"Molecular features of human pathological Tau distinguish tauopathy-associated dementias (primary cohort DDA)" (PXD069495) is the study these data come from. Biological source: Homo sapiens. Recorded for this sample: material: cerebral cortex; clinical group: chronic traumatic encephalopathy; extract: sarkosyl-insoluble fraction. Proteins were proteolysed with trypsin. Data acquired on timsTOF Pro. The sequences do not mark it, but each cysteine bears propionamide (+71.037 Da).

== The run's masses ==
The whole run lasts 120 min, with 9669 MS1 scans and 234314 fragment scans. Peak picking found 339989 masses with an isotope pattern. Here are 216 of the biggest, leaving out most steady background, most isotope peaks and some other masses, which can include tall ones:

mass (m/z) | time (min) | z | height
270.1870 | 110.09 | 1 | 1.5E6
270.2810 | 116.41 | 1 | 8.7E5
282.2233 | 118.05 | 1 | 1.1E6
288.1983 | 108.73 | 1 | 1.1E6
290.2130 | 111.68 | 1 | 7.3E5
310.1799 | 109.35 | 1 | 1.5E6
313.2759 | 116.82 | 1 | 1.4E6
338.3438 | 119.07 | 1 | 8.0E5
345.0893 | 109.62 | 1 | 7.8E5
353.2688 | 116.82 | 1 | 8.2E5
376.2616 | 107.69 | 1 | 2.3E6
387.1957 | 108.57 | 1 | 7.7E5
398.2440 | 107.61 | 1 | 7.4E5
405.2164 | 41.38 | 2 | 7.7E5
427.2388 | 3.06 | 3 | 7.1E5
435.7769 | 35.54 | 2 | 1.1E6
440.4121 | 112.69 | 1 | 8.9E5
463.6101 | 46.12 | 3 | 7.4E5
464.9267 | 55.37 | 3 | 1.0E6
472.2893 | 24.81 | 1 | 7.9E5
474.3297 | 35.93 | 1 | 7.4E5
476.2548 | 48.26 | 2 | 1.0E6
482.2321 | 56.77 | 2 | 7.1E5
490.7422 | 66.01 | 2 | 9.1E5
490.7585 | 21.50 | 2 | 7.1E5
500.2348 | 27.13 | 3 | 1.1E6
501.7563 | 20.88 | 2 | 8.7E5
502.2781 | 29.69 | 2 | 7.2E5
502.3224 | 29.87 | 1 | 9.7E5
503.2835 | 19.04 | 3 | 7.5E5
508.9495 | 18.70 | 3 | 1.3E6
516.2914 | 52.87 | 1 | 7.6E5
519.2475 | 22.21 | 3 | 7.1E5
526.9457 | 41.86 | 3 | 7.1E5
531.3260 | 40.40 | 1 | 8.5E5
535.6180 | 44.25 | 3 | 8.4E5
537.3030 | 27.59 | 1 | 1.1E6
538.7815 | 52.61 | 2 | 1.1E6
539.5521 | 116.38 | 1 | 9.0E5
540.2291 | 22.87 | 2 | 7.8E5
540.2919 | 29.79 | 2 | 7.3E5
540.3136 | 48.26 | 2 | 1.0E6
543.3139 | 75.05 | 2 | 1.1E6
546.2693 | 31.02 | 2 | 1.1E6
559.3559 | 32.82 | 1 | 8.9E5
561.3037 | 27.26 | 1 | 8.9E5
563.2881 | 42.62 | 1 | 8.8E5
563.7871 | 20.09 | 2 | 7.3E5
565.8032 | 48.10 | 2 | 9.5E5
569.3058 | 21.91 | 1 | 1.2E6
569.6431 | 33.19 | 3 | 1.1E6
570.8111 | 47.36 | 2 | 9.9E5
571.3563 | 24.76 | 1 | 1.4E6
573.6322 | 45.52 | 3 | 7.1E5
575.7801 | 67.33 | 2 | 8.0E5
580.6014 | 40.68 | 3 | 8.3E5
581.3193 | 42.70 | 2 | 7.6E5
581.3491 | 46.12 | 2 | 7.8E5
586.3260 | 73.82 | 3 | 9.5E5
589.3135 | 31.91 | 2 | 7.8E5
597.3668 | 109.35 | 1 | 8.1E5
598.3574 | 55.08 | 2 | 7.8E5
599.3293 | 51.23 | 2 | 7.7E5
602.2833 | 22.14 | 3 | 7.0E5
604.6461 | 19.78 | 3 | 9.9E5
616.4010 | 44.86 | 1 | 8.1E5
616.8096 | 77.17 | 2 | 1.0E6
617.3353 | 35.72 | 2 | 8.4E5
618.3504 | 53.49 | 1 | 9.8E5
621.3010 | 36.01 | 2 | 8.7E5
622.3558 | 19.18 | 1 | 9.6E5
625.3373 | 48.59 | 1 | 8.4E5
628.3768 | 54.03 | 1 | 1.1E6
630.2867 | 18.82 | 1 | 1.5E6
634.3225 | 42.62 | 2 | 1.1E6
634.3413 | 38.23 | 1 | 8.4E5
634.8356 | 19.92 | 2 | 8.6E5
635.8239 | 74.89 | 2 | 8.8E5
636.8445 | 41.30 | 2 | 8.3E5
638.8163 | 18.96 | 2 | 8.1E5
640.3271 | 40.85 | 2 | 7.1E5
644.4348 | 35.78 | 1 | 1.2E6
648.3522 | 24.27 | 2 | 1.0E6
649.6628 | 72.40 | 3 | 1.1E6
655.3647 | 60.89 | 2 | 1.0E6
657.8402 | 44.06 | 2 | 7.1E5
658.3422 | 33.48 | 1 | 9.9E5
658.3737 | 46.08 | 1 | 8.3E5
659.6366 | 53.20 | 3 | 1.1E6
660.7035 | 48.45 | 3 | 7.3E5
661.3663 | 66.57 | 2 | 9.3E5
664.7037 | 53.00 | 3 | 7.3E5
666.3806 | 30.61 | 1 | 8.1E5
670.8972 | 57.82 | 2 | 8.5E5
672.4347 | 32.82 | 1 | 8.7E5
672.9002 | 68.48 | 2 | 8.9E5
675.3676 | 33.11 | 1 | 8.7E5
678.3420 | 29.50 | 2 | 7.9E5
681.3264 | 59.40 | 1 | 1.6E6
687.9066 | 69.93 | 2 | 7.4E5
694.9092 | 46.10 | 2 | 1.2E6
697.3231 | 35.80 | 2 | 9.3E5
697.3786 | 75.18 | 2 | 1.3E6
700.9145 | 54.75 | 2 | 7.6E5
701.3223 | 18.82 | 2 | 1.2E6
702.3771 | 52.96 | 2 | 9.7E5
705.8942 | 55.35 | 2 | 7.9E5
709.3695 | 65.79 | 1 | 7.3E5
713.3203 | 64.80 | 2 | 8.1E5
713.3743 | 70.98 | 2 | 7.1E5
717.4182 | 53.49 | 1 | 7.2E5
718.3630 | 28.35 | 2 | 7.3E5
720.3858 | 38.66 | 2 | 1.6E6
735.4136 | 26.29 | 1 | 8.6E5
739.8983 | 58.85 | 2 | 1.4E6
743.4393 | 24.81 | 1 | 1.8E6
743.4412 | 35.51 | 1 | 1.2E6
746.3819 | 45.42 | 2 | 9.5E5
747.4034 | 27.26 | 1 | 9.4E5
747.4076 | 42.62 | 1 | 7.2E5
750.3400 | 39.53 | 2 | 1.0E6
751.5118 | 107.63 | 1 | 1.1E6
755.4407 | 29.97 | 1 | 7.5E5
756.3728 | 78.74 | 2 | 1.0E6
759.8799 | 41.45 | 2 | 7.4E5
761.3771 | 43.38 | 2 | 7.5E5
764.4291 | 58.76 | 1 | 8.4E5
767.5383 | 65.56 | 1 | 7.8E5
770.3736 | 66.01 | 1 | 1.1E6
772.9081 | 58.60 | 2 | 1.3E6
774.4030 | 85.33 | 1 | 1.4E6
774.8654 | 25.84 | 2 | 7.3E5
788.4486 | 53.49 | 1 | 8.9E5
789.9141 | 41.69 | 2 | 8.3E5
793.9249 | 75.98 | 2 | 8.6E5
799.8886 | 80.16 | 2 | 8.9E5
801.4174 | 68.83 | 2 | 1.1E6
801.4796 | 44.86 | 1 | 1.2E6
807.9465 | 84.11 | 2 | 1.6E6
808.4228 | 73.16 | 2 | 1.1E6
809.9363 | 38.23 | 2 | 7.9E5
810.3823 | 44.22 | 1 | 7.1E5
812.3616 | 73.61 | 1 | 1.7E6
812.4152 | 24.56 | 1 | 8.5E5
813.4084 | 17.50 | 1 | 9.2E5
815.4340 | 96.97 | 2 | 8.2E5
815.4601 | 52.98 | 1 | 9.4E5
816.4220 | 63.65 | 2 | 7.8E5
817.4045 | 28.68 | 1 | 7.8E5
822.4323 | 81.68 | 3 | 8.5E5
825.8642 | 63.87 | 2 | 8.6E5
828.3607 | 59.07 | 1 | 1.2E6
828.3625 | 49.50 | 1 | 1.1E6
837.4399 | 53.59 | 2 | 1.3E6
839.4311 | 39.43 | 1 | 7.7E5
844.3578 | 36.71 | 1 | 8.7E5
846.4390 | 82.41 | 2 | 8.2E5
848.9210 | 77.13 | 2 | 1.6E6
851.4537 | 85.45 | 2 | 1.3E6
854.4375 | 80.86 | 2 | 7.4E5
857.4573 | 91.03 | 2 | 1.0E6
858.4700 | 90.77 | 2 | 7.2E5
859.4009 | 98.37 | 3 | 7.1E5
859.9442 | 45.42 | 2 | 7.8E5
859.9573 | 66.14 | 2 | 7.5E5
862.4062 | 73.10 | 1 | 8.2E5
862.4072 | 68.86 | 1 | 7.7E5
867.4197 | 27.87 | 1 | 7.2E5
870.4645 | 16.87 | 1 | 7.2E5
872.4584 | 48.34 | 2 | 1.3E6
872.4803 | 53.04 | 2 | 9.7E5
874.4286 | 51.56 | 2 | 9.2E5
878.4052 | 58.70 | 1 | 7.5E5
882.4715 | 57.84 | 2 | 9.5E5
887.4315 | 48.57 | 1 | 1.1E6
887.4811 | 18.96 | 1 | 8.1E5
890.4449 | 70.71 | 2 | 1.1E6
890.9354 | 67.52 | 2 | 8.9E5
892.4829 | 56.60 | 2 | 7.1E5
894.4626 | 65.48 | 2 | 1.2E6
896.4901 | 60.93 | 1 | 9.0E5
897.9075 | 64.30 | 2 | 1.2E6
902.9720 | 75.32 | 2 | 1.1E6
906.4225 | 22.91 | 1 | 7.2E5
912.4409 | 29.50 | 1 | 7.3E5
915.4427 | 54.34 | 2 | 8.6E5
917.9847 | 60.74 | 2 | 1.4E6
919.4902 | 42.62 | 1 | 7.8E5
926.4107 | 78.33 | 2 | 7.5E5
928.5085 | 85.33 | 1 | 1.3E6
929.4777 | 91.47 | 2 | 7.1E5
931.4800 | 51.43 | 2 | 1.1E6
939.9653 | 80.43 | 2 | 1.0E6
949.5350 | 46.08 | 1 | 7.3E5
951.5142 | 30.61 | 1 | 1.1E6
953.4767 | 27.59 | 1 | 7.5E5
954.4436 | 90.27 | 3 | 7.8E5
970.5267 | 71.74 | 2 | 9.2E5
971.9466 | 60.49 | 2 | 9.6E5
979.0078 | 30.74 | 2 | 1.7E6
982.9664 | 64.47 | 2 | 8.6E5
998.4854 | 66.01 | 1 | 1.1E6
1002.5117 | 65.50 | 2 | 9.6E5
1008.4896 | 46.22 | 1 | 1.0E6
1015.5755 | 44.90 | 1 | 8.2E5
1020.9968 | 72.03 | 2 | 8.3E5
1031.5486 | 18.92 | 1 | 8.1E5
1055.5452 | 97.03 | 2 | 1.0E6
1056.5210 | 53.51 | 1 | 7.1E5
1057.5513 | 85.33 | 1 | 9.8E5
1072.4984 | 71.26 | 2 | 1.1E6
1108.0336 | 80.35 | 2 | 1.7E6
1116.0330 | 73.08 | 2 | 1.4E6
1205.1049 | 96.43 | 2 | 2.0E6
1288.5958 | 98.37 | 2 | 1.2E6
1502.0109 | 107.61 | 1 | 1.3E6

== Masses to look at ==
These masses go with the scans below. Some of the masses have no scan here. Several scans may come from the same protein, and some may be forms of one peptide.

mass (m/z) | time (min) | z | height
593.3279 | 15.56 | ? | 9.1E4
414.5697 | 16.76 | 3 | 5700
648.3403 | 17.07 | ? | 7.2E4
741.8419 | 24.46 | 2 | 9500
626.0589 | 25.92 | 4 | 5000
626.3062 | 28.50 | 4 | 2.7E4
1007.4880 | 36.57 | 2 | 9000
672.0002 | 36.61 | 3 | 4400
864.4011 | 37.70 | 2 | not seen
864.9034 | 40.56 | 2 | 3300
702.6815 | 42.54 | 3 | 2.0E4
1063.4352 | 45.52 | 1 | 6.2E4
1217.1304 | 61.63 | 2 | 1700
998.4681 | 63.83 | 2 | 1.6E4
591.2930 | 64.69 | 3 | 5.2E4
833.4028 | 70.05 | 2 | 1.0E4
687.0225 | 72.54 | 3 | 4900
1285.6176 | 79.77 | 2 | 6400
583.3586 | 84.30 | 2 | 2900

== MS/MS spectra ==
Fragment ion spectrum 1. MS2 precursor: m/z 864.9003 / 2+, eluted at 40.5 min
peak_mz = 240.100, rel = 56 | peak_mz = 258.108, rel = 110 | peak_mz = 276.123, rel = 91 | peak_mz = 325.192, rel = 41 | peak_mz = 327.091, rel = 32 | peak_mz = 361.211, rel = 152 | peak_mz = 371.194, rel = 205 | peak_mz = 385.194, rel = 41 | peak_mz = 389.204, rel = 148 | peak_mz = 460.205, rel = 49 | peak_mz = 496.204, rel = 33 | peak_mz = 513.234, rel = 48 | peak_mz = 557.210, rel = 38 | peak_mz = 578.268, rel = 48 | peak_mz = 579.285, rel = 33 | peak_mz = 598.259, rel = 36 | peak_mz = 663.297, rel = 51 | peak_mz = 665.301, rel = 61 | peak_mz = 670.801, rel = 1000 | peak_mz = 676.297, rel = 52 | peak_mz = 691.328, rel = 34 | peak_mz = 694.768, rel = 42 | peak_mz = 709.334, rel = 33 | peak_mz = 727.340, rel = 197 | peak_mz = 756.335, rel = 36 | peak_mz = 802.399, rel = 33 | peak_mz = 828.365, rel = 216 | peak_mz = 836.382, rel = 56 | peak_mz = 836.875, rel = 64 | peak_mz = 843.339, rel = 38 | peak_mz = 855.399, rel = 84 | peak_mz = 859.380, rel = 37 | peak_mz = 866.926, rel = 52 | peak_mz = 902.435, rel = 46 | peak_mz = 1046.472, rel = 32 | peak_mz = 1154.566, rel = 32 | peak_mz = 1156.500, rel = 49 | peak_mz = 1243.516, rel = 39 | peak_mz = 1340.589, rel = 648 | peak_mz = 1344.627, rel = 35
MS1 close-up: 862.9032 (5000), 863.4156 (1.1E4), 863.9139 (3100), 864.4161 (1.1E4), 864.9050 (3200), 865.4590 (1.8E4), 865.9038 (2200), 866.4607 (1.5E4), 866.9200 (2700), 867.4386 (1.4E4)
Putative peptide: SSTIPSNN[+0.9840]VYSGGSMAR [toss-up] / SSTIPSN[+0.9840]NVYSGGSMAR [toss-up]
Protein: Serine/threonine-protein kinase MARK1 (MARK1, Q9P0L2)
Annotation, taking the likeliest candidate:
258.108,b3-H2O
276.123,b3
361.211,a4
371.194,b4-H2O
389.204,b4
578.268,y6
665.301,y7
670.801,y13^2+
676.297,PSNN[+0.9840]VY internal
727.340,y14^2+
828.365,y8
1046.472,b10-H2O
1156.500,y11
1243.516,y12
1340.589,y13

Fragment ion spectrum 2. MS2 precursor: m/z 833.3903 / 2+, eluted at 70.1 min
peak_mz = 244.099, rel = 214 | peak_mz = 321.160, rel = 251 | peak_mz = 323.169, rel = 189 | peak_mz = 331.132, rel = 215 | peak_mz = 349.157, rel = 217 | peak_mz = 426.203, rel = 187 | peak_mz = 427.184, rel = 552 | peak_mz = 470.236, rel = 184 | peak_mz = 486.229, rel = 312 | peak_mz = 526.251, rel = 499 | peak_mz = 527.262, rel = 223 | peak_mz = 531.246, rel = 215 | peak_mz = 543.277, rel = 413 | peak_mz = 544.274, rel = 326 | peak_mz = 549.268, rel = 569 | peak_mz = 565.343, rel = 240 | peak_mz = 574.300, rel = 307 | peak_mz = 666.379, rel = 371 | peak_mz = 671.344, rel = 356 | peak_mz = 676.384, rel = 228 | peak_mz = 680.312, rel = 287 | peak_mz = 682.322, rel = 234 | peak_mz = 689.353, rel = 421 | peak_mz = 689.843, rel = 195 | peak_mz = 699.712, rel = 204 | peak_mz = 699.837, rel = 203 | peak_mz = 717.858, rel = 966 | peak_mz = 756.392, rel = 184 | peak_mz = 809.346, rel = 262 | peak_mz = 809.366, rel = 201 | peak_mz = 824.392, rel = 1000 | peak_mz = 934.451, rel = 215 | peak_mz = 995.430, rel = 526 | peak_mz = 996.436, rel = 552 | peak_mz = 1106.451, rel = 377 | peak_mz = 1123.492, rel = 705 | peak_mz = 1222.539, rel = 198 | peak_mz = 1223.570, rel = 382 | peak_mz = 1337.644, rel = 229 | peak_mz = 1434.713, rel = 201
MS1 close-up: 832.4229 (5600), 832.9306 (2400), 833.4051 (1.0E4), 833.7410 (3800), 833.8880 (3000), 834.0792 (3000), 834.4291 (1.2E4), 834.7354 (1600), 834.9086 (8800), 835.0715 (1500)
Putative peptide: QDSLVQWEMEVCK [near certain]
Protein: Serine/threonine-protein kinase MARK1 (MARK1, Q9P0L2)
Annotation:
321.160,y2
426.203,b4-H2O
427.184,b4-NH3
526.251,b5-NH3
543.277,b5
549.268,y4
671.344,b6
680.312,y5
809.346,y6
824.392,prec-H2O^2+
995.430,y7
996.436,y7 isotope
1106.451,y8-NH3
1123.492,y8
1222.539,y9

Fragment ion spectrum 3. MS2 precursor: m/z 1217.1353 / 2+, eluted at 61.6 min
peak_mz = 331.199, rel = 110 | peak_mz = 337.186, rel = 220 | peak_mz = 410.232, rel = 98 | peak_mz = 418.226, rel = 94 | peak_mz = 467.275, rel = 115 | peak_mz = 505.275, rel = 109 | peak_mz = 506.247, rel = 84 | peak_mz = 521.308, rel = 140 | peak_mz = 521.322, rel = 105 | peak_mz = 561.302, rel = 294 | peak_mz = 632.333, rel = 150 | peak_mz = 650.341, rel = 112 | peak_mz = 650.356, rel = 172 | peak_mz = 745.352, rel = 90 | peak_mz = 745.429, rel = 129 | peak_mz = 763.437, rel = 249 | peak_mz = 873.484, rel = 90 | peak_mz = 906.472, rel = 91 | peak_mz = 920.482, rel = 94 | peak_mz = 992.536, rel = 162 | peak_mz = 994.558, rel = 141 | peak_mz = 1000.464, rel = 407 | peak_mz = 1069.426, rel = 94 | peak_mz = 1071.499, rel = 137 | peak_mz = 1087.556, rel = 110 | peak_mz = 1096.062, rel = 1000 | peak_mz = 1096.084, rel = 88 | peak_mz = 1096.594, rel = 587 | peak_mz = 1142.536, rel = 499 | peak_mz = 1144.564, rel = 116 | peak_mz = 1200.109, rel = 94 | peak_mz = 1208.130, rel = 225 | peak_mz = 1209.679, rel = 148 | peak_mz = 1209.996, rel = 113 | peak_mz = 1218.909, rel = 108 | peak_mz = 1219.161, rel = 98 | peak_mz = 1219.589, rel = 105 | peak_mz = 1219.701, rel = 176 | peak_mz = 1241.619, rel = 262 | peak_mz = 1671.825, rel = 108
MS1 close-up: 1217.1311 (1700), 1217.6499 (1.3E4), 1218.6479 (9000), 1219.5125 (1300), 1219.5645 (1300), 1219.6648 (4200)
Putative peptide: ELPPAAAIGATSLVAAPHSSSSSPSK [very likely]
Protein: GTPase-activating protein and VPS9 domain-containing protein 1 (GAPVD1, Q14C86)
Annotation:
331.199,y3
337.186,PPAA internal
418.226,y4
521.308,PPAAAI internal
561.302,b6-H2O
632.333,b7-H2O
650.356,b7
745.429,b8-H2O
763.437,b8
873.484,b10-H2O
992.536,b11
1000.464,y10
1071.499,y11
1087.556,y24-NH3^2+
1096.062,y24^2+
1142.536,y12
1208.130,prec-H2O^2+
1241.619,y13

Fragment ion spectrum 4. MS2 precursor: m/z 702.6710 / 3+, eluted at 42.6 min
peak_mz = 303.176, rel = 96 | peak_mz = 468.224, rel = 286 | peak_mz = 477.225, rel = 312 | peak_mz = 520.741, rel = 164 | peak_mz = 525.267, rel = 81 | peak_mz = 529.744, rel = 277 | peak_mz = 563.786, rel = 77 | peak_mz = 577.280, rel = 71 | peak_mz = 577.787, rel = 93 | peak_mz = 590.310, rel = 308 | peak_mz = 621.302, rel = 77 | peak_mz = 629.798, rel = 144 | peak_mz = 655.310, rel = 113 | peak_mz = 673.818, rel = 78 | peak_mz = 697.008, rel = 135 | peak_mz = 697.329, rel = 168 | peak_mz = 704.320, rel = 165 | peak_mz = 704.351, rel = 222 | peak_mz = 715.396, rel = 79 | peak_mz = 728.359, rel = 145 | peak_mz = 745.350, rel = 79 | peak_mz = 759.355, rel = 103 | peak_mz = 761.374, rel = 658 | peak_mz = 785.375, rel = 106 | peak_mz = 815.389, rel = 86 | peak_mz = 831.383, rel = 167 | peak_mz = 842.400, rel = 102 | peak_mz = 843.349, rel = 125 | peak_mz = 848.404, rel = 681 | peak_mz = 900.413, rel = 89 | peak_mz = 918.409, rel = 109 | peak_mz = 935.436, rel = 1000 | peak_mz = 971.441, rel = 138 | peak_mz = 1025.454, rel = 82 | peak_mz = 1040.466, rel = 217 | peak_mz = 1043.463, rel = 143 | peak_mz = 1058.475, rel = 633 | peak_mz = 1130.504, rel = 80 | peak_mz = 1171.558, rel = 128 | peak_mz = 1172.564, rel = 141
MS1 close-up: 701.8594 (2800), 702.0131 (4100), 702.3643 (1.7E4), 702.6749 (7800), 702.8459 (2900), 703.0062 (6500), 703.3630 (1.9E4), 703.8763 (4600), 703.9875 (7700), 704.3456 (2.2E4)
Putative peptide: KPPEFEGGESLSSGNLCQR [near certain]
Protein: Serine/threonine-protein kinase MARK1 (MARK1, Q9P0L2)
Annotation:
303.176,y2
468.224,y8^2+
477.225,y3
520.741,b10-H2O^2+
529.744,b10^2+
577.280,b11-H2O^2+
590.310,y4
629.798,b12^2+
704.351,y5
728.359,b6
745.350,y14-H2O^2+
761.374,y6
785.375,b7
815.389,b16^2+
831.383,y7-NH3
842.400,b8
848.404,y7
918.409,y8-NH3
935.436,y8
971.441,b9
1040.466,b10-H2O
1058.475,b10
1171.558,b11
1172.564,b11 isotope

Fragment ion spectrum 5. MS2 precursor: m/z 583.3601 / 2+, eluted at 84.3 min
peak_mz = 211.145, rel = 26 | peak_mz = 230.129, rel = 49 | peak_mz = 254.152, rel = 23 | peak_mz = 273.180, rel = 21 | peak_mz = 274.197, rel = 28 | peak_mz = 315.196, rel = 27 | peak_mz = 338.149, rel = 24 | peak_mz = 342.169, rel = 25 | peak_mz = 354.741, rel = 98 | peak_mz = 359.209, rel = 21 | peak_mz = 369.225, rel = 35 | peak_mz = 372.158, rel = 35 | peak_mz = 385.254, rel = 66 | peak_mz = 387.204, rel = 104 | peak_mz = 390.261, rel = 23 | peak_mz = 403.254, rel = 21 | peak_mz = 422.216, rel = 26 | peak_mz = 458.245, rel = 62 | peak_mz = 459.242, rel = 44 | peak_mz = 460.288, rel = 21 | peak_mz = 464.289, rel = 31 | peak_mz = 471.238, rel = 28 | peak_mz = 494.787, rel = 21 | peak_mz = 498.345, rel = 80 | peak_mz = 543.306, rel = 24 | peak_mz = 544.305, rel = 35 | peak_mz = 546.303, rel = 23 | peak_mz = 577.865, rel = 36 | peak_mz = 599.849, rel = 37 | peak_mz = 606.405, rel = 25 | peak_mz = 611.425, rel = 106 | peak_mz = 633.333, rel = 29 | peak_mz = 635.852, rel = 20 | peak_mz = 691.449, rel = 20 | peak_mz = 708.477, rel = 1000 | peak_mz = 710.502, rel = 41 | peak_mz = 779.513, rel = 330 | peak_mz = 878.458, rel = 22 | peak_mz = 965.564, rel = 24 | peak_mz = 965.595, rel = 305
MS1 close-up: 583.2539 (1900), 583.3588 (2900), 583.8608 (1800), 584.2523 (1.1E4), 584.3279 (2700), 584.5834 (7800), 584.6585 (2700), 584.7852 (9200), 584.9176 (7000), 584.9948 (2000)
Putative peptide: TVWAPLLPLR [near certain]
Protein: Transmembrane protein 132A (TMEM132A, Q24JP5)
Annotation:
211.145,PL internal
354.741,y6^2+
359.209,a3
385.254,y3
387.204,b3
390.261,y7^2+
458.245,b4
498.345,y4
611.425,y5
691.449,y6-NH3
708.477,y6
779.513,y7
965.595,y8

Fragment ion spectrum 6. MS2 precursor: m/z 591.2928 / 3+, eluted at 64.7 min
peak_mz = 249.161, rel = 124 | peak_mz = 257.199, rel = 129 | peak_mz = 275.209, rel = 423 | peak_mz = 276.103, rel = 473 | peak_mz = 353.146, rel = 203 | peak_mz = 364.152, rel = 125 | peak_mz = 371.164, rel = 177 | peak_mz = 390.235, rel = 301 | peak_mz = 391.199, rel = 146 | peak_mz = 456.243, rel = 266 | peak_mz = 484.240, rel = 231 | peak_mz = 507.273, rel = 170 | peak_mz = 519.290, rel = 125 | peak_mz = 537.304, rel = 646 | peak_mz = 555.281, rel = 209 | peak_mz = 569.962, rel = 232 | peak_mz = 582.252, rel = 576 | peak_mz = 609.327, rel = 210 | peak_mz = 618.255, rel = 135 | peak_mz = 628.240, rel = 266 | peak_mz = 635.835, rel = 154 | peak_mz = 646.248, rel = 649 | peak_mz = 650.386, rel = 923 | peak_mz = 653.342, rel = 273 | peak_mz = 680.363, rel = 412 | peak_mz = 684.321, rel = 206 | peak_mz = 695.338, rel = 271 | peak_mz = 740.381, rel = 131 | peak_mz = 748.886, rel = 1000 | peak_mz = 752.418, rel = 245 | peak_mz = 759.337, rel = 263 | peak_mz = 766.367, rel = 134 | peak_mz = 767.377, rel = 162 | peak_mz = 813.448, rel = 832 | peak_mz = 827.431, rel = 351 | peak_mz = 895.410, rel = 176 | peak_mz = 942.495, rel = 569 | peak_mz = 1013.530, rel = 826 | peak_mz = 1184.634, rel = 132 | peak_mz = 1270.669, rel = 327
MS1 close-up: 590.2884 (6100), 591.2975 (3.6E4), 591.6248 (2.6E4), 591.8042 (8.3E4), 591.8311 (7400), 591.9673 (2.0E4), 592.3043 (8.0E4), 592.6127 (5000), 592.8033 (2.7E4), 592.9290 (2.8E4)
Putative peptide: none found

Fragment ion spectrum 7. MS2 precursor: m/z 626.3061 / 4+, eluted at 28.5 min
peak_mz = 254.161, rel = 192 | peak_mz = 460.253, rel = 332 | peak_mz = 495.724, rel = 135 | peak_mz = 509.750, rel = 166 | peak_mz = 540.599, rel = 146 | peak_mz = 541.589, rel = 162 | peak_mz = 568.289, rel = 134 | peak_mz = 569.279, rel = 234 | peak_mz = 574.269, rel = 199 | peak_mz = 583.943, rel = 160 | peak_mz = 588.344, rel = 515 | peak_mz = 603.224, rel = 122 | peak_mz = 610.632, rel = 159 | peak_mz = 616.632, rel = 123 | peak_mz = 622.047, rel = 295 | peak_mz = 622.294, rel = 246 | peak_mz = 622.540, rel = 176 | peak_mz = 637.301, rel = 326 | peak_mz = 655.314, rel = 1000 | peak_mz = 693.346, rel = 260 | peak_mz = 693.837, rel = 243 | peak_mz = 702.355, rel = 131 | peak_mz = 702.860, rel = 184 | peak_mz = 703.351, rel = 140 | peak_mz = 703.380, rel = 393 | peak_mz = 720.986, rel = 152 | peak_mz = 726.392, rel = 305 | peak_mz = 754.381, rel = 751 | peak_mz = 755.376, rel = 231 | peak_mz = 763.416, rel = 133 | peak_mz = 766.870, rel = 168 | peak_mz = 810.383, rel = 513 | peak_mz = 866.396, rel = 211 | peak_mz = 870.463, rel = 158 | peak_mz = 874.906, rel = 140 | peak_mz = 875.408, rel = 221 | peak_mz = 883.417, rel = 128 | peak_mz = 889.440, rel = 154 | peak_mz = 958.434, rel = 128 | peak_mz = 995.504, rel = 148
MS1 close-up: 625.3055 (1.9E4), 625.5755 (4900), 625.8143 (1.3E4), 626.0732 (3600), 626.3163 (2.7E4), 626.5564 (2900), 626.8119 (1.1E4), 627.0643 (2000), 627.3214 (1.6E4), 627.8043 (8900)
Putative peptide: RPQAN[+0.9840]SVESEQKEEWDKDVAR [very likely] / RPQ[+0.9840]ANSVESEQKEEWDKDVAR [long shot]
Protein: Serine/threonine-protein kinase MARK1 (MARK1, Q9P0L2)
Annotation, taking the likeliest candidate:
254.161,b2
460.253,y4
509.750,y8^2+
540.599,y13^3+
568.289,b5
574.269,y9^2+
588.344,y5
616.632,y15^3+
622.047,prec-NH3^4+
622.294,prec-NH3^4+ isotope
622.540,prec-NH3^4+ 2nd isotope
637.301,b6-H2O
655.314,b6
693.346,y11-H2O^2+
693.837,y11-NH3^2+
702.355,y11^2+
702.860,y11^2+ isotope
703.380,y6
726.392,a7
754.381,b7
766.870,y12^2+
810.383,y13^2+
866.396,b8-NH3
874.906,y14^2+
875.408,y14^2+ isotope
883.417,b8
889.440,y7

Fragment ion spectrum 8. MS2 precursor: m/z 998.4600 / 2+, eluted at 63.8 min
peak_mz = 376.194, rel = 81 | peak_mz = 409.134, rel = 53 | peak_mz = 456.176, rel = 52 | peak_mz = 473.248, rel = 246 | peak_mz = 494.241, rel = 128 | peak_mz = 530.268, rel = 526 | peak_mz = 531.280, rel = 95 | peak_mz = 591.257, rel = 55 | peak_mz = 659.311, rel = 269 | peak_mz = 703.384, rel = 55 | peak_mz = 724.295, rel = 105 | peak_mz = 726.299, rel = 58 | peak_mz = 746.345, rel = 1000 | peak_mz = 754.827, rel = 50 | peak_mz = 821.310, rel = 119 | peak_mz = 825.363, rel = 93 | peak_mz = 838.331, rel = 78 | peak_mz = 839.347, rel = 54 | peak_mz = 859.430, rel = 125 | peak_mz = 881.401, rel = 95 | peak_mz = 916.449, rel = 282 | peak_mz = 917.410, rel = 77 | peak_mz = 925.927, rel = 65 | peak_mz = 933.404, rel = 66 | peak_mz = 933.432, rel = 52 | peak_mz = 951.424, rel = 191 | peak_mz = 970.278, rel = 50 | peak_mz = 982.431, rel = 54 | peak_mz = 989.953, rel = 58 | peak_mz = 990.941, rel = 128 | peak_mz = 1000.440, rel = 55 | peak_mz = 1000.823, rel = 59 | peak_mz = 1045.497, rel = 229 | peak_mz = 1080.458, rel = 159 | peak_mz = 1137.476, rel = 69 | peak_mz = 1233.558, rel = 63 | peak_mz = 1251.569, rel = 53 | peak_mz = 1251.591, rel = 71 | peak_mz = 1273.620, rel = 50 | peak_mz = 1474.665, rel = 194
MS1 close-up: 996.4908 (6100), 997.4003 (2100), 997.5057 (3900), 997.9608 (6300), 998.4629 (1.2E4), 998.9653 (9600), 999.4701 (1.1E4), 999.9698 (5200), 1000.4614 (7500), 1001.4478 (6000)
Putative peptide: FSLCSDNLEGISEGPSNR [near certain]
Protein: GTPase-activating protein and VPS9 domain-containing protein 1 (GAPVD1, Q14C86)
Annotation:
376.194,y3
473.248,y4
530.268,y5
591.257,b5-H2O
659.311,y6
724.295,b6
746.345,y7
821.310,b7-NH3
838.331,b7
859.430,y8
881.401,y16^2+
916.449,y9
933.404,b8-H2O
951.424,b8
989.953,prec-NH3^2+
1045.497,y10
1080.458,b9
1137.476,b10
1233.558,b11-NH3
1474.665,y14

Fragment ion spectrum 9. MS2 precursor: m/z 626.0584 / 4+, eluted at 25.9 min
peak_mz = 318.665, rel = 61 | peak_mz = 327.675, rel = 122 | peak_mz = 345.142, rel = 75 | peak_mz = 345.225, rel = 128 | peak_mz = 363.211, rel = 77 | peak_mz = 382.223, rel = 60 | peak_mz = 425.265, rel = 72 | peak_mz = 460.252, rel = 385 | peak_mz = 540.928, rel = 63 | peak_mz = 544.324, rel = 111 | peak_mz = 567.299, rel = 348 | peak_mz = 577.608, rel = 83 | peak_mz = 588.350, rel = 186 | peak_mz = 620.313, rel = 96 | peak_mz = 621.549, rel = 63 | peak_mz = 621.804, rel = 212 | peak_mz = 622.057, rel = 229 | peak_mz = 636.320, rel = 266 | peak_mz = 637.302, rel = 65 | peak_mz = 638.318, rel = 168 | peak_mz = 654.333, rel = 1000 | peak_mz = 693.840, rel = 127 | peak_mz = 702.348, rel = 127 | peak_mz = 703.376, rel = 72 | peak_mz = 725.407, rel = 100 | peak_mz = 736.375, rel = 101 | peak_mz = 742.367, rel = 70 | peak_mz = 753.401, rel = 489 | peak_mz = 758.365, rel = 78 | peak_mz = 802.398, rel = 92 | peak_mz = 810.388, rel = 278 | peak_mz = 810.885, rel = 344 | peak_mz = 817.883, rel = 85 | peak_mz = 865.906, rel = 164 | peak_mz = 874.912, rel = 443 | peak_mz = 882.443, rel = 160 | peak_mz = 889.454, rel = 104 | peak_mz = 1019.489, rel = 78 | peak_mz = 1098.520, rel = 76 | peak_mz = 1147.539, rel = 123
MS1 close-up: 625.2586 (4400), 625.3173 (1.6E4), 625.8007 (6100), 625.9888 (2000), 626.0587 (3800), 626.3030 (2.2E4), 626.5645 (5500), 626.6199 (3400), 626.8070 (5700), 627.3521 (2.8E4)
Against scan 7, the neutral mass is about 0.99 Da lighter. The peaks in common include that scan's y4, y5, y6, y7, y11^2+, y13^2+ and y14^2+. Shifted by that mass: scan 7's b5 to 567.299, b6 to 654.333, b7 to 753.401, b8 to 882.443.
Putative peptide: RPQANSVESEQKEEWDKDVAR [near certain]
Protein: Serine/threonine-protein kinase MARK1 (MARK1, Q9P0L2)
Annotation:
318.665,b6-H2O^2+
327.675,b6^2+
345.142,SEQ internal
345.225,y3
382.223,b3
460.252,y4
567.299,b5
588.350,y5
621.549,prec-H2O^4+
621.804,prec-NH3^4+
622.057,prec-NH3^4+ isotope
636.320,b6-H2O
637.302,b6-NH3
638.318,y10^2+
654.333,b6
693.840,y11-NH3^2+
702.348,y11^2+
703.376,y6
725.407,a7
736.375,b7-NH3
742.367,b13^2+
753.401,b7
758.365,y12-NH3^2+
810.388,y13^2+
810.885,y13^2+ isotope
865.906,y14-H2O^2+
874.912,y14^2+
882.443,b8
889.454,y7
1098.520,b10
1147.539,y9

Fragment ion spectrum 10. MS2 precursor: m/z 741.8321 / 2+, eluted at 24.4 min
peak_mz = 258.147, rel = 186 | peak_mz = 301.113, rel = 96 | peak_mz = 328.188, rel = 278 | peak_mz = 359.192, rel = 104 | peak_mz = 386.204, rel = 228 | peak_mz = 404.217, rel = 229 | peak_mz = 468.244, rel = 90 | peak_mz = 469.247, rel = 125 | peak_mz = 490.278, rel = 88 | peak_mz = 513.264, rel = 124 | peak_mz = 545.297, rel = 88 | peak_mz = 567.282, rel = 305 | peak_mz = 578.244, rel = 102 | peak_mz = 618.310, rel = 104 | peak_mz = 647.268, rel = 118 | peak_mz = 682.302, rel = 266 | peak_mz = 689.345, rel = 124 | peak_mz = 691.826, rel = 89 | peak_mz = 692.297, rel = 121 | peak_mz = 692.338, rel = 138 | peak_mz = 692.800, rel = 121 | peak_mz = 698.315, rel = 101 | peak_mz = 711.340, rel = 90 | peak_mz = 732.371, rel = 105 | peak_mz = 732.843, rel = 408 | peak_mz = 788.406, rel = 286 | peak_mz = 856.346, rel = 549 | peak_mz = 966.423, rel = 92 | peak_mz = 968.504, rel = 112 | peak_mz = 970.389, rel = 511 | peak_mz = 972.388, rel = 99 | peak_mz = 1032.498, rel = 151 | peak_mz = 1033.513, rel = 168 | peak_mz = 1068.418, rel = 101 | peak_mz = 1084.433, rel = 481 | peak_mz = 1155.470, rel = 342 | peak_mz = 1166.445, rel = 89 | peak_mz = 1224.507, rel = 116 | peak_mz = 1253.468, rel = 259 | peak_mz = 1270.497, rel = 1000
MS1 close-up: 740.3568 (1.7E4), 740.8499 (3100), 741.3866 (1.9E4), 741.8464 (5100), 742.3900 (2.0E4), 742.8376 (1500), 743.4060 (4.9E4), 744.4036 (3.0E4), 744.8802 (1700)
Putative peptide: VLDANNCDYEQK [near certain]
Protein: Serine/threonine-protein kinase MARK1 (MARK1, Q9P0L2)
Annotation:
258.147,y2-NH3
301.113,DAN internal
328.188,b3
386.204,y3-H2O
404.217,y3
513.264,b5
567.282,y4
578.244,y9^2+
682.302,y5
692.297,y11^2+
692.800,y11^2+ isotope
856.346,y6
970.389,y7
1084.433,y8
1155.470,y9
1253.468,y10-NH3
1270.497,y10

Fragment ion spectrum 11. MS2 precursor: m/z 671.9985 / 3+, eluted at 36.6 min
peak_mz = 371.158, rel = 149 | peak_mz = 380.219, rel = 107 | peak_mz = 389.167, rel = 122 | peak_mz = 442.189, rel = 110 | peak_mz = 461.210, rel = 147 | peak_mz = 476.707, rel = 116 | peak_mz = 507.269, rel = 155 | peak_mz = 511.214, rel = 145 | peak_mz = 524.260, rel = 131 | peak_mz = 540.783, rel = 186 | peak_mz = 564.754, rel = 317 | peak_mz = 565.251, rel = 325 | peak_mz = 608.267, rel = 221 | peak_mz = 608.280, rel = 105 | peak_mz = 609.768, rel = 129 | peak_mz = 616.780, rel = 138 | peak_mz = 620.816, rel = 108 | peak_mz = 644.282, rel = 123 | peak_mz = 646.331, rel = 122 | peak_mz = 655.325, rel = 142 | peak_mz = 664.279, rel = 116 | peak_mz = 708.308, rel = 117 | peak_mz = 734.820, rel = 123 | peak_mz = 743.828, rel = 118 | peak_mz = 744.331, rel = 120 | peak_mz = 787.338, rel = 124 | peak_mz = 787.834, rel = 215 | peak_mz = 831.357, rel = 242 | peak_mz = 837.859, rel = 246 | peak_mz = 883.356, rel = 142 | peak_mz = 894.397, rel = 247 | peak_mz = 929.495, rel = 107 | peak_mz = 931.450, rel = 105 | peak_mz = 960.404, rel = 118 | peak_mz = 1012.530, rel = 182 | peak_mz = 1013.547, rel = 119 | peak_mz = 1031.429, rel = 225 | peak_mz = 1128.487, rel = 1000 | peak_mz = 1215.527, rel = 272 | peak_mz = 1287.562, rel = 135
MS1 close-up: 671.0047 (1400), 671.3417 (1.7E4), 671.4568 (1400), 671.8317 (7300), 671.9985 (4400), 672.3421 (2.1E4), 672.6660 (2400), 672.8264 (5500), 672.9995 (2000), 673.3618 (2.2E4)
Putative peptide: LIITSAEASPAECCQHAK [near certain]
Protein: GTPase-activating protein and VPS9 domain-containing protein 1 (GAPVD1, Q14C86)
Annotation:
389.167,TSAE internal
564.754,y9^2+
565.251,y9^2+ isotope
608.267,y10^2+
708.308,y12^2+
734.820,y13-H2O^2+
743.828,y13^2+
744.331,y13^2+ isotope
787.338,y14^2+
787.834,y14^2+ isotope
831.357,y6
837.859,y15^2+
894.397,y16^2+
960.404,y7
1031.429,y8
1128.487,y9
1215.527,y10

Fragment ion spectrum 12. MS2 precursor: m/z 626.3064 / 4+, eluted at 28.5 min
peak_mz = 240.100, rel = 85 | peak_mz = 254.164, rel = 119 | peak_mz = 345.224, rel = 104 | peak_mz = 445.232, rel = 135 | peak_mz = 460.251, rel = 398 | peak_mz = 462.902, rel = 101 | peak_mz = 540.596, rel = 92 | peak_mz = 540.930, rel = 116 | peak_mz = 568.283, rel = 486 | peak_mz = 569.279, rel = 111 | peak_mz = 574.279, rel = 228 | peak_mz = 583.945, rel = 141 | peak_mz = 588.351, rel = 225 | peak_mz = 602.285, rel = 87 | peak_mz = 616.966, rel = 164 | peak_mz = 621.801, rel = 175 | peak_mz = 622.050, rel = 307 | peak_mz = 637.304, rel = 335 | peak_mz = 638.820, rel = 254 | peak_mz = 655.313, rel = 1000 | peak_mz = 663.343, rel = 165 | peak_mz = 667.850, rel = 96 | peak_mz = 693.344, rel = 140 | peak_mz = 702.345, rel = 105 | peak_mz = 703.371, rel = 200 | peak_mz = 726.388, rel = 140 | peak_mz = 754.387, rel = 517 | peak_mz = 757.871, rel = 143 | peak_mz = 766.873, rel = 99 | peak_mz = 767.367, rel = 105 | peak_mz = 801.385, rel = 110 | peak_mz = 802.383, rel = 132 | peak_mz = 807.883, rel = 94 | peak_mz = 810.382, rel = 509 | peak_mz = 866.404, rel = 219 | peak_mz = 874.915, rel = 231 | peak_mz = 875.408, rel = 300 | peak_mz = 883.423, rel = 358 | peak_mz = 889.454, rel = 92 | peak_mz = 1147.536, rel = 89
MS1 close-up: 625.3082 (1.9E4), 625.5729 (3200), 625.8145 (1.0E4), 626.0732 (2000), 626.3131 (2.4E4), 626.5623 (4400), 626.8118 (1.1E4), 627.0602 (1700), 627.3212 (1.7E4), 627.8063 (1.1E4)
The same precursor as scan 7 and at about the same time. The peaks in common include that scan's y6, y7, y9^2+, y11^2+, y12^2+, y13^2+, y13^3+ and y14^2+.
Putative peptide: RPQAN[+0.9840]SVESEQKEEWDKDVAR [very likely] / RPQ[+0.9840]ANSVESEQKEEWDKDVAR [long shot]
Protein: Serine/threonine-protein kinase MARK1 (MARK1, Q9P0L2)
Annotation, taking the likeliest candidate:
254.164,b2
345.224,y3
445.232,y7^2+
460.251,y4
540.596,y13^3+
540.930,y13^3+ isotope
568.283,b5
574.279,y9^2+
588.351,y5
621.801,prec-H2O^4+
622.050,prec-NH3^4+
637.304,b6-H2O
655.313,b6
693.344,y11-H2O^2+
702.345,y11^2+
703.371,y6
726.388,a7
754.387,b7
757.871,y12-H2O^2+
766.873,y12^2+
801.385,y13-H2O^2+
810.382,y13^2+
866.404,b8-NH3
874.915,y14^2+
883.423,b8
889.454,y7
1147.536,y9

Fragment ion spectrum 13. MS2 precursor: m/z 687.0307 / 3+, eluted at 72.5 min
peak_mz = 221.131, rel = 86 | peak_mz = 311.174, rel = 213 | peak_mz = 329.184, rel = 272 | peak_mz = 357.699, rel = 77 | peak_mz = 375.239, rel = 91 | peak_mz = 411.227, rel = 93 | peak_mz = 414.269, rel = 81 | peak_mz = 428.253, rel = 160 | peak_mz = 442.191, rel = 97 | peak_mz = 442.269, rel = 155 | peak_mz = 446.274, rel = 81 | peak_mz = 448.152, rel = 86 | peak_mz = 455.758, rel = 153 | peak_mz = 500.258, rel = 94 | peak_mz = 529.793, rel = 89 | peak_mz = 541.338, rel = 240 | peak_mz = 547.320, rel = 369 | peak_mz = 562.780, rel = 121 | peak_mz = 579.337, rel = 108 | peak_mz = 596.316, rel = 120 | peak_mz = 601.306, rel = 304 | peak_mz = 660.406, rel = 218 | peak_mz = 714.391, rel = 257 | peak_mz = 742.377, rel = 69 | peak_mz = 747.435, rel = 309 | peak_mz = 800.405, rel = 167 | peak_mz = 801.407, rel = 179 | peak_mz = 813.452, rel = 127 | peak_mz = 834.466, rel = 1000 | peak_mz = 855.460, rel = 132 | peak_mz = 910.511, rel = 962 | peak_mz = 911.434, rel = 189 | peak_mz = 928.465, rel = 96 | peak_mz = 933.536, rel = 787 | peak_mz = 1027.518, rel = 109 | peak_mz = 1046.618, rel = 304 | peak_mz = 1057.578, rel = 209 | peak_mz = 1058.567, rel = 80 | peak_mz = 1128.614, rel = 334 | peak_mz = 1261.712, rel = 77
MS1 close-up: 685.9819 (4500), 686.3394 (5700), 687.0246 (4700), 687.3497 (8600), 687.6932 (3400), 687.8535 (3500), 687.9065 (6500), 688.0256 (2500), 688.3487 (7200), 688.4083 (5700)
Putative peptide: LALCSADSVAFPVLTHSTR [very likely]
Protein: GTPase-activating protein and VPS9 domain-containing protein 1 (GAPVD1, Q14C86)
Annotation:
357.699,y6^2+
448.152,CSAD internal
455.758,y8^2+
500.258,y4
601.306,y5
714.391,y6
742.377,y14-NH3^2+
813.452,y7
910.511,y8
1057.578,y9
1128.614,y10

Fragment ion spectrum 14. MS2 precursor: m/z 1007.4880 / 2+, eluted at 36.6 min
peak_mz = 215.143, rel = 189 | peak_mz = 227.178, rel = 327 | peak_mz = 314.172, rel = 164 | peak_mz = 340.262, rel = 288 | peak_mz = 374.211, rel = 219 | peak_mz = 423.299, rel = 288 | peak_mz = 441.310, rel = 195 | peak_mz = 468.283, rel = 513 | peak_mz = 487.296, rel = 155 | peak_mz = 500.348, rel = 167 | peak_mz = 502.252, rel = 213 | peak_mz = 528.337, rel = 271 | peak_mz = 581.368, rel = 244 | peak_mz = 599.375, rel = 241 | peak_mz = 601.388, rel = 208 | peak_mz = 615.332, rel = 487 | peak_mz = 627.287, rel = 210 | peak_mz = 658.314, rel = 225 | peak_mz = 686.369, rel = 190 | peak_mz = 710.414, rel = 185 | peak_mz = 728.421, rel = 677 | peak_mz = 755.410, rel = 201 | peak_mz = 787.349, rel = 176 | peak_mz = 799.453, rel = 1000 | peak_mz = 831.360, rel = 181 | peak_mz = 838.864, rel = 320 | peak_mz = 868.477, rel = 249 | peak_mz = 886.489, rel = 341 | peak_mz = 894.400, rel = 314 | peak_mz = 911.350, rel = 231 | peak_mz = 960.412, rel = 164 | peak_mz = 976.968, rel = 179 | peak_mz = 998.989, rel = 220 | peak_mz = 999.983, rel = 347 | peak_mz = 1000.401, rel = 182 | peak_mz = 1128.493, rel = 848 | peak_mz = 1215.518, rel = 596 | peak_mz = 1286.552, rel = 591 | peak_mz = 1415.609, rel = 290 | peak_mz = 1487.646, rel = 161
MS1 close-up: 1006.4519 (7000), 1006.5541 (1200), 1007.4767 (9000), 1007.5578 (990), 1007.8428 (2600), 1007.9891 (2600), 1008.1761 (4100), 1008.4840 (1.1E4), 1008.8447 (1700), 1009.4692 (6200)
Same neutral mass as scan 11, at another charge and at about the same time. Shared peaks include that scan's y6, y7, y9, y10, y14^2+ and y16^2+.
Putative peptide: LIITSAEASPAECCQHAK [near certain]
Protein: GTPase-activating protein and VPS9 domain-containing protein 1 (GAPVD1, Q14C86)
Annotation:
227.178,b2
340.262,b3
423.299,b4-H2O
441.310,b4
500.348,a5
528.337,b5
581.368,b6-H2O
599.375,b6
710.414,b7-H2O
728.421,b7
787.349,y14^2+
799.453,b8
831.360,y6
868.477,b9-H2O
886.489,b9
894.400,y16^2+
960.412,y7
998.989,prec-NH3^2+
1128.493,y9
1215.518,y10
1286.552,y11
1415.609,y12

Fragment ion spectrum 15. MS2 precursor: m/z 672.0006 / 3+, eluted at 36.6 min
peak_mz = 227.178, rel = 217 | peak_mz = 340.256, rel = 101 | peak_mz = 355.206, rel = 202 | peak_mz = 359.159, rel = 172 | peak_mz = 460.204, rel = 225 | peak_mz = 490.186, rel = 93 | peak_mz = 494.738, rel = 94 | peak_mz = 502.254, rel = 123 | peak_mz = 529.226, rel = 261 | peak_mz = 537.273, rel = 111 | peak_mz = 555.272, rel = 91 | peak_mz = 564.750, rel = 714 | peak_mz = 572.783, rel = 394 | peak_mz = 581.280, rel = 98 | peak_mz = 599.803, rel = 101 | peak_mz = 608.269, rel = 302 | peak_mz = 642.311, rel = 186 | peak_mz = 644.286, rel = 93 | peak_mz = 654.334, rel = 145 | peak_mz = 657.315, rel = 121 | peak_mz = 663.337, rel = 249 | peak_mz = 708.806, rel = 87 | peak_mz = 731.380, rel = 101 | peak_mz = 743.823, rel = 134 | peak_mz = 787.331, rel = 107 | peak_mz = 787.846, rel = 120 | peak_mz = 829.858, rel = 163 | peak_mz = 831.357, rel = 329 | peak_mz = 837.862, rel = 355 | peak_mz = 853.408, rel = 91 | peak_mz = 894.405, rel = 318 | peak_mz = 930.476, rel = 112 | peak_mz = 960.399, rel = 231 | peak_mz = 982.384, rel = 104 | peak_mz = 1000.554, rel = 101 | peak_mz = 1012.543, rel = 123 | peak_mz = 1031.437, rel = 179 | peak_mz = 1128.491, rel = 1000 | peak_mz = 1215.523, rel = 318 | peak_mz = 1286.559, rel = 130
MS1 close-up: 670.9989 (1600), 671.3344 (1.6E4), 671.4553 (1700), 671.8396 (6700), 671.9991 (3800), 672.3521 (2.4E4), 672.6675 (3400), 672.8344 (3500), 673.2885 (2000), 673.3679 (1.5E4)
Same precursor as scan 11 and at about the same time. Shared peaks include scan 11's y8, y9, y9^2+, y10, y10^2+, y13^2+, y15^2+ and y16^2+.
Putative peptide: LIITSAEASPAECCQHAK [near certain]
Protein: GTPase-activating protein and VPS9 domain-containing protein 1 (GAPVD1, Q14C86)
Annotation:
227.178,b2
340.256,b3
355.206,y3
564.750,y9^2+
608.269,y10^2+
657.315,y5
743.823,y13^2+
831.357,y6
837.862,y15^2+
894.405,y16^2+
960.399,y7
1031.437,y8
1128.491,y9
1215.523,y10
1286.559,y11

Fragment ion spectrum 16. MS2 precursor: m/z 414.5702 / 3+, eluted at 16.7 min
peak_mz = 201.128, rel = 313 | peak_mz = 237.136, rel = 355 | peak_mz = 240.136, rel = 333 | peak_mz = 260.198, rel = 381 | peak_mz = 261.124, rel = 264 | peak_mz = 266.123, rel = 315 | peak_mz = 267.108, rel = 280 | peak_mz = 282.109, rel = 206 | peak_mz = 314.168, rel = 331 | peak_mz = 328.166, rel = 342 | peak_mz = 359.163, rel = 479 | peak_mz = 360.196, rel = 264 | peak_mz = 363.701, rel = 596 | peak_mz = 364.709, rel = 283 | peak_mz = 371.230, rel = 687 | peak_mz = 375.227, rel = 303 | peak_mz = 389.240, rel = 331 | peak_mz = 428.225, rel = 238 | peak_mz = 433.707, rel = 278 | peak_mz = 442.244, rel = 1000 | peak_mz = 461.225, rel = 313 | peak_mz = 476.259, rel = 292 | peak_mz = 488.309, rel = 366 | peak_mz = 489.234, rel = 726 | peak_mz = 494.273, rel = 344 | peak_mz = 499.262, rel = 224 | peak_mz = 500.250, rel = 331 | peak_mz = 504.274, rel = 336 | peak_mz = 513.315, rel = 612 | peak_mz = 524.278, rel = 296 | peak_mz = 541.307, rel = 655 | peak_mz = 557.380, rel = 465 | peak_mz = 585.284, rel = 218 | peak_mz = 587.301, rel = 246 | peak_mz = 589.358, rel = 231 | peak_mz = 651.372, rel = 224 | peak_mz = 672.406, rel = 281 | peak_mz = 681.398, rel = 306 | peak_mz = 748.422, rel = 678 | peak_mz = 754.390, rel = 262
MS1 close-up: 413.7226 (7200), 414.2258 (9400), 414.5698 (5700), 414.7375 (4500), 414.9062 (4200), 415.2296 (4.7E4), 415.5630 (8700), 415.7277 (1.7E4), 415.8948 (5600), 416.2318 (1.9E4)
Putative peptide: VHEKPYVELK [near certain]
Protein: Ubiquitin carboxyl-terminal hydrolase 32 (USP32, Q8NFA0) (or a close relative)
Annotation:
237.136,b2
260.198,y2
360.196,PYV internal
371.230,y3-H2O
389.240,y3
476.259,b4-H2O
488.309,y4
489.234,PYVE internal
494.273,b4
651.372,y5
748.422,y6
754.390,b6

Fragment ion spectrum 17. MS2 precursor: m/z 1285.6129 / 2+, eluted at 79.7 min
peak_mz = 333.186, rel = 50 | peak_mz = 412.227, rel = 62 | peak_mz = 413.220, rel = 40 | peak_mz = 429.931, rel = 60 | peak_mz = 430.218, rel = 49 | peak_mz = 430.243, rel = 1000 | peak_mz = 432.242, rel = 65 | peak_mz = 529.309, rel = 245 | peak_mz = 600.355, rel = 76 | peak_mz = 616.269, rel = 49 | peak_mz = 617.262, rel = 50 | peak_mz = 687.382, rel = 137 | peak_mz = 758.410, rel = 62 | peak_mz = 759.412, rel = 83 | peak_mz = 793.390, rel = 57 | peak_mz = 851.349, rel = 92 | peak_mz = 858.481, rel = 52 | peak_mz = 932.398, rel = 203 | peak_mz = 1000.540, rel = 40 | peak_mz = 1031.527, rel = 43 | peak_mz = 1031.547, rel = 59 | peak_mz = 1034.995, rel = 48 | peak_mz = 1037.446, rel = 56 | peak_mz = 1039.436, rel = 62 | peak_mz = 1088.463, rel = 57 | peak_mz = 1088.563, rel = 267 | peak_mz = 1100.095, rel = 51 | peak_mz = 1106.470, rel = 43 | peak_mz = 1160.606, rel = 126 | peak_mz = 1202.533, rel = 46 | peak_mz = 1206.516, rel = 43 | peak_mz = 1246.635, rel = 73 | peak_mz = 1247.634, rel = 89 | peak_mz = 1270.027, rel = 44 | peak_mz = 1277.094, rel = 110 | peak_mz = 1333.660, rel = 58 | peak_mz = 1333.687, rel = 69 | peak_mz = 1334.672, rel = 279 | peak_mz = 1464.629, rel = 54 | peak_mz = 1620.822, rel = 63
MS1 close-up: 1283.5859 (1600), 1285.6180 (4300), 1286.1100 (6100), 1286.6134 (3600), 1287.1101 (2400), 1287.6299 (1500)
Putative peptide: DSSLTEMSVSSISSAGSSVASAVPSAR [near certain]
Protein: Serine/threonine-protein kinase MARK1 (MARK1, Q9P0L2)
Annotation:
333.186,y3
412.227,y4-H2O
413.220,y4-NH3
430.243,y4
529.309,y5
600.355,y6
687.382,y7
758.410,y8
851.349,b8
932.398,b9-H2O
1031.547,y11
1037.446,b10
1088.563,y12
1106.470,b11-H2O
1246.635,y14
1247.634,y14 isotope
1277.094,prec-NH3^2+
1333.660,y15
1464.629,b15-H2O
1620.822,y18

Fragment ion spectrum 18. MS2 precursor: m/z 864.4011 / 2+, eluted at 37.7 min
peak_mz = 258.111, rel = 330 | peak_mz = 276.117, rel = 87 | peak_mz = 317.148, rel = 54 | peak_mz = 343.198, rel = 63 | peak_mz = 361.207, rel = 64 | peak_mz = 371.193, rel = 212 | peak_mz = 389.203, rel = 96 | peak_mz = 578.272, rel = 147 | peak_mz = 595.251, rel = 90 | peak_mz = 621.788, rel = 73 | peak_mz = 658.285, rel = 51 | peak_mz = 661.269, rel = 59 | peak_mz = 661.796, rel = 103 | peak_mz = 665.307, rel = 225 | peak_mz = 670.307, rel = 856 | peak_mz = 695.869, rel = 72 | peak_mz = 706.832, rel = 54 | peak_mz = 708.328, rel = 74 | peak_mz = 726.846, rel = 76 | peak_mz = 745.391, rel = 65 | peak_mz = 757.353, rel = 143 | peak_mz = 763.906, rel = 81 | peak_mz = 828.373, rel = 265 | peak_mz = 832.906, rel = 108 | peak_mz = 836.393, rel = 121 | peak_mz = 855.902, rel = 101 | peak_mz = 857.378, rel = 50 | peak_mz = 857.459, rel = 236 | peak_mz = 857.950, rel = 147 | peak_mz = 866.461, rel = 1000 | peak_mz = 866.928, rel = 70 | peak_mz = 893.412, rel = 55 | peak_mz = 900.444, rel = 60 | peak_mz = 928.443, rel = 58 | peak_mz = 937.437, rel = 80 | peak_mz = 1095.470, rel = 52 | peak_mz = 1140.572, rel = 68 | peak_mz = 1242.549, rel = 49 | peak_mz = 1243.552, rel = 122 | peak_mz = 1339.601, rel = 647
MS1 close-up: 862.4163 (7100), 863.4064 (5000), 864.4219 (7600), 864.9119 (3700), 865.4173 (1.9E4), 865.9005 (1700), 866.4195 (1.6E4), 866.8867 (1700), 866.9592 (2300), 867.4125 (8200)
Putative peptide: SSTIPSNNVYSGGSMAR [very likely]
Protein: Serine/threonine-protein kinase MARK1 (MARK1, Q9P0L2)
Annotation:
258.111,b3-H2O
276.117,b3
361.207,a4
371.193,b4-H2O
389.203,b4
578.272,y6
621.788,y12^2+
661.796,y13-NH3^2+
665.307,y7
670.307,y13^2+
726.846,y14^2+
828.373,y8
855.902,prec-NH3^2+
900.444,b9
1242.549,y12
1339.601,y13

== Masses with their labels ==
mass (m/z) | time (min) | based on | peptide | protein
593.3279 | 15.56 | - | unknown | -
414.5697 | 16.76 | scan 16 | VHEKPYVELK | USP32 (or a close relative)
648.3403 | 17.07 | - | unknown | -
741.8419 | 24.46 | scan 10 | VLDANNCDYEQK | MARK1
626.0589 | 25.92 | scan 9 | RPQANSVESEQKEEWDKDVAR | MARK1
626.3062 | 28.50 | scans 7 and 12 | RPQAN[+0.9840]SVESEQKEEWDKDVAR (site uncertain) | MARK1
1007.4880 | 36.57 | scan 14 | LIITSAEASPAECCQHAK | GAPVD1
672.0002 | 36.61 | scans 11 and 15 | LIITSAEASPAECCQHAK | GAPVD1
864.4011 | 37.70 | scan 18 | SSTIPSNNVYSGGSMAR | MARK1
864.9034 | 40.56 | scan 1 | SSTIPSNN[+0.9840]VYSGGSMAR (site uncertain) | MARK1
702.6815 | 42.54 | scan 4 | KPPEFEGGESLSSGNLCQR | MARK1
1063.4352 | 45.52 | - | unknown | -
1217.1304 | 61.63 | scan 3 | ELPPAAAIGATSLVAAPHSSSSSPSK | GAPVD1
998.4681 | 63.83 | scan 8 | FSLCSDNLEGISEGPSNR | GAPVD1
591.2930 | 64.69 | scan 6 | unknown | -
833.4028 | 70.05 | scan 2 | QDSLVQWEMEVCK | MARK1
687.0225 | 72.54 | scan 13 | LALCSADSVAFPVLTHSTR | GAPVD1
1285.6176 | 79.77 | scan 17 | DSSLTEMSVSSISSAGSSVASAVPSAR | MARK1
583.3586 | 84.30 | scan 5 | TVWAPLLPLR | TMEM132A

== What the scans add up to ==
- Scans 1, 2, 4, 7, 9, 10, 12, 17 and 18: 6 peptides of Serine/threonine-protein kinase MARK1 (MARK1, Q9P0L2). These scans cover residues 371-389, 439-459, 485-501, 522-548, 724-735 and 749-761 of its 795 residues.
- Scans 3, 8, 11, 13, 14 and 15: 4 peptides of GTPase-activating protein and VPS9 domain-containing protein 1 (GAPVD1, Q14C86). These scans cover residues 58-75, 565-582, 928-953 and 1126-1144 of its 1478 residues.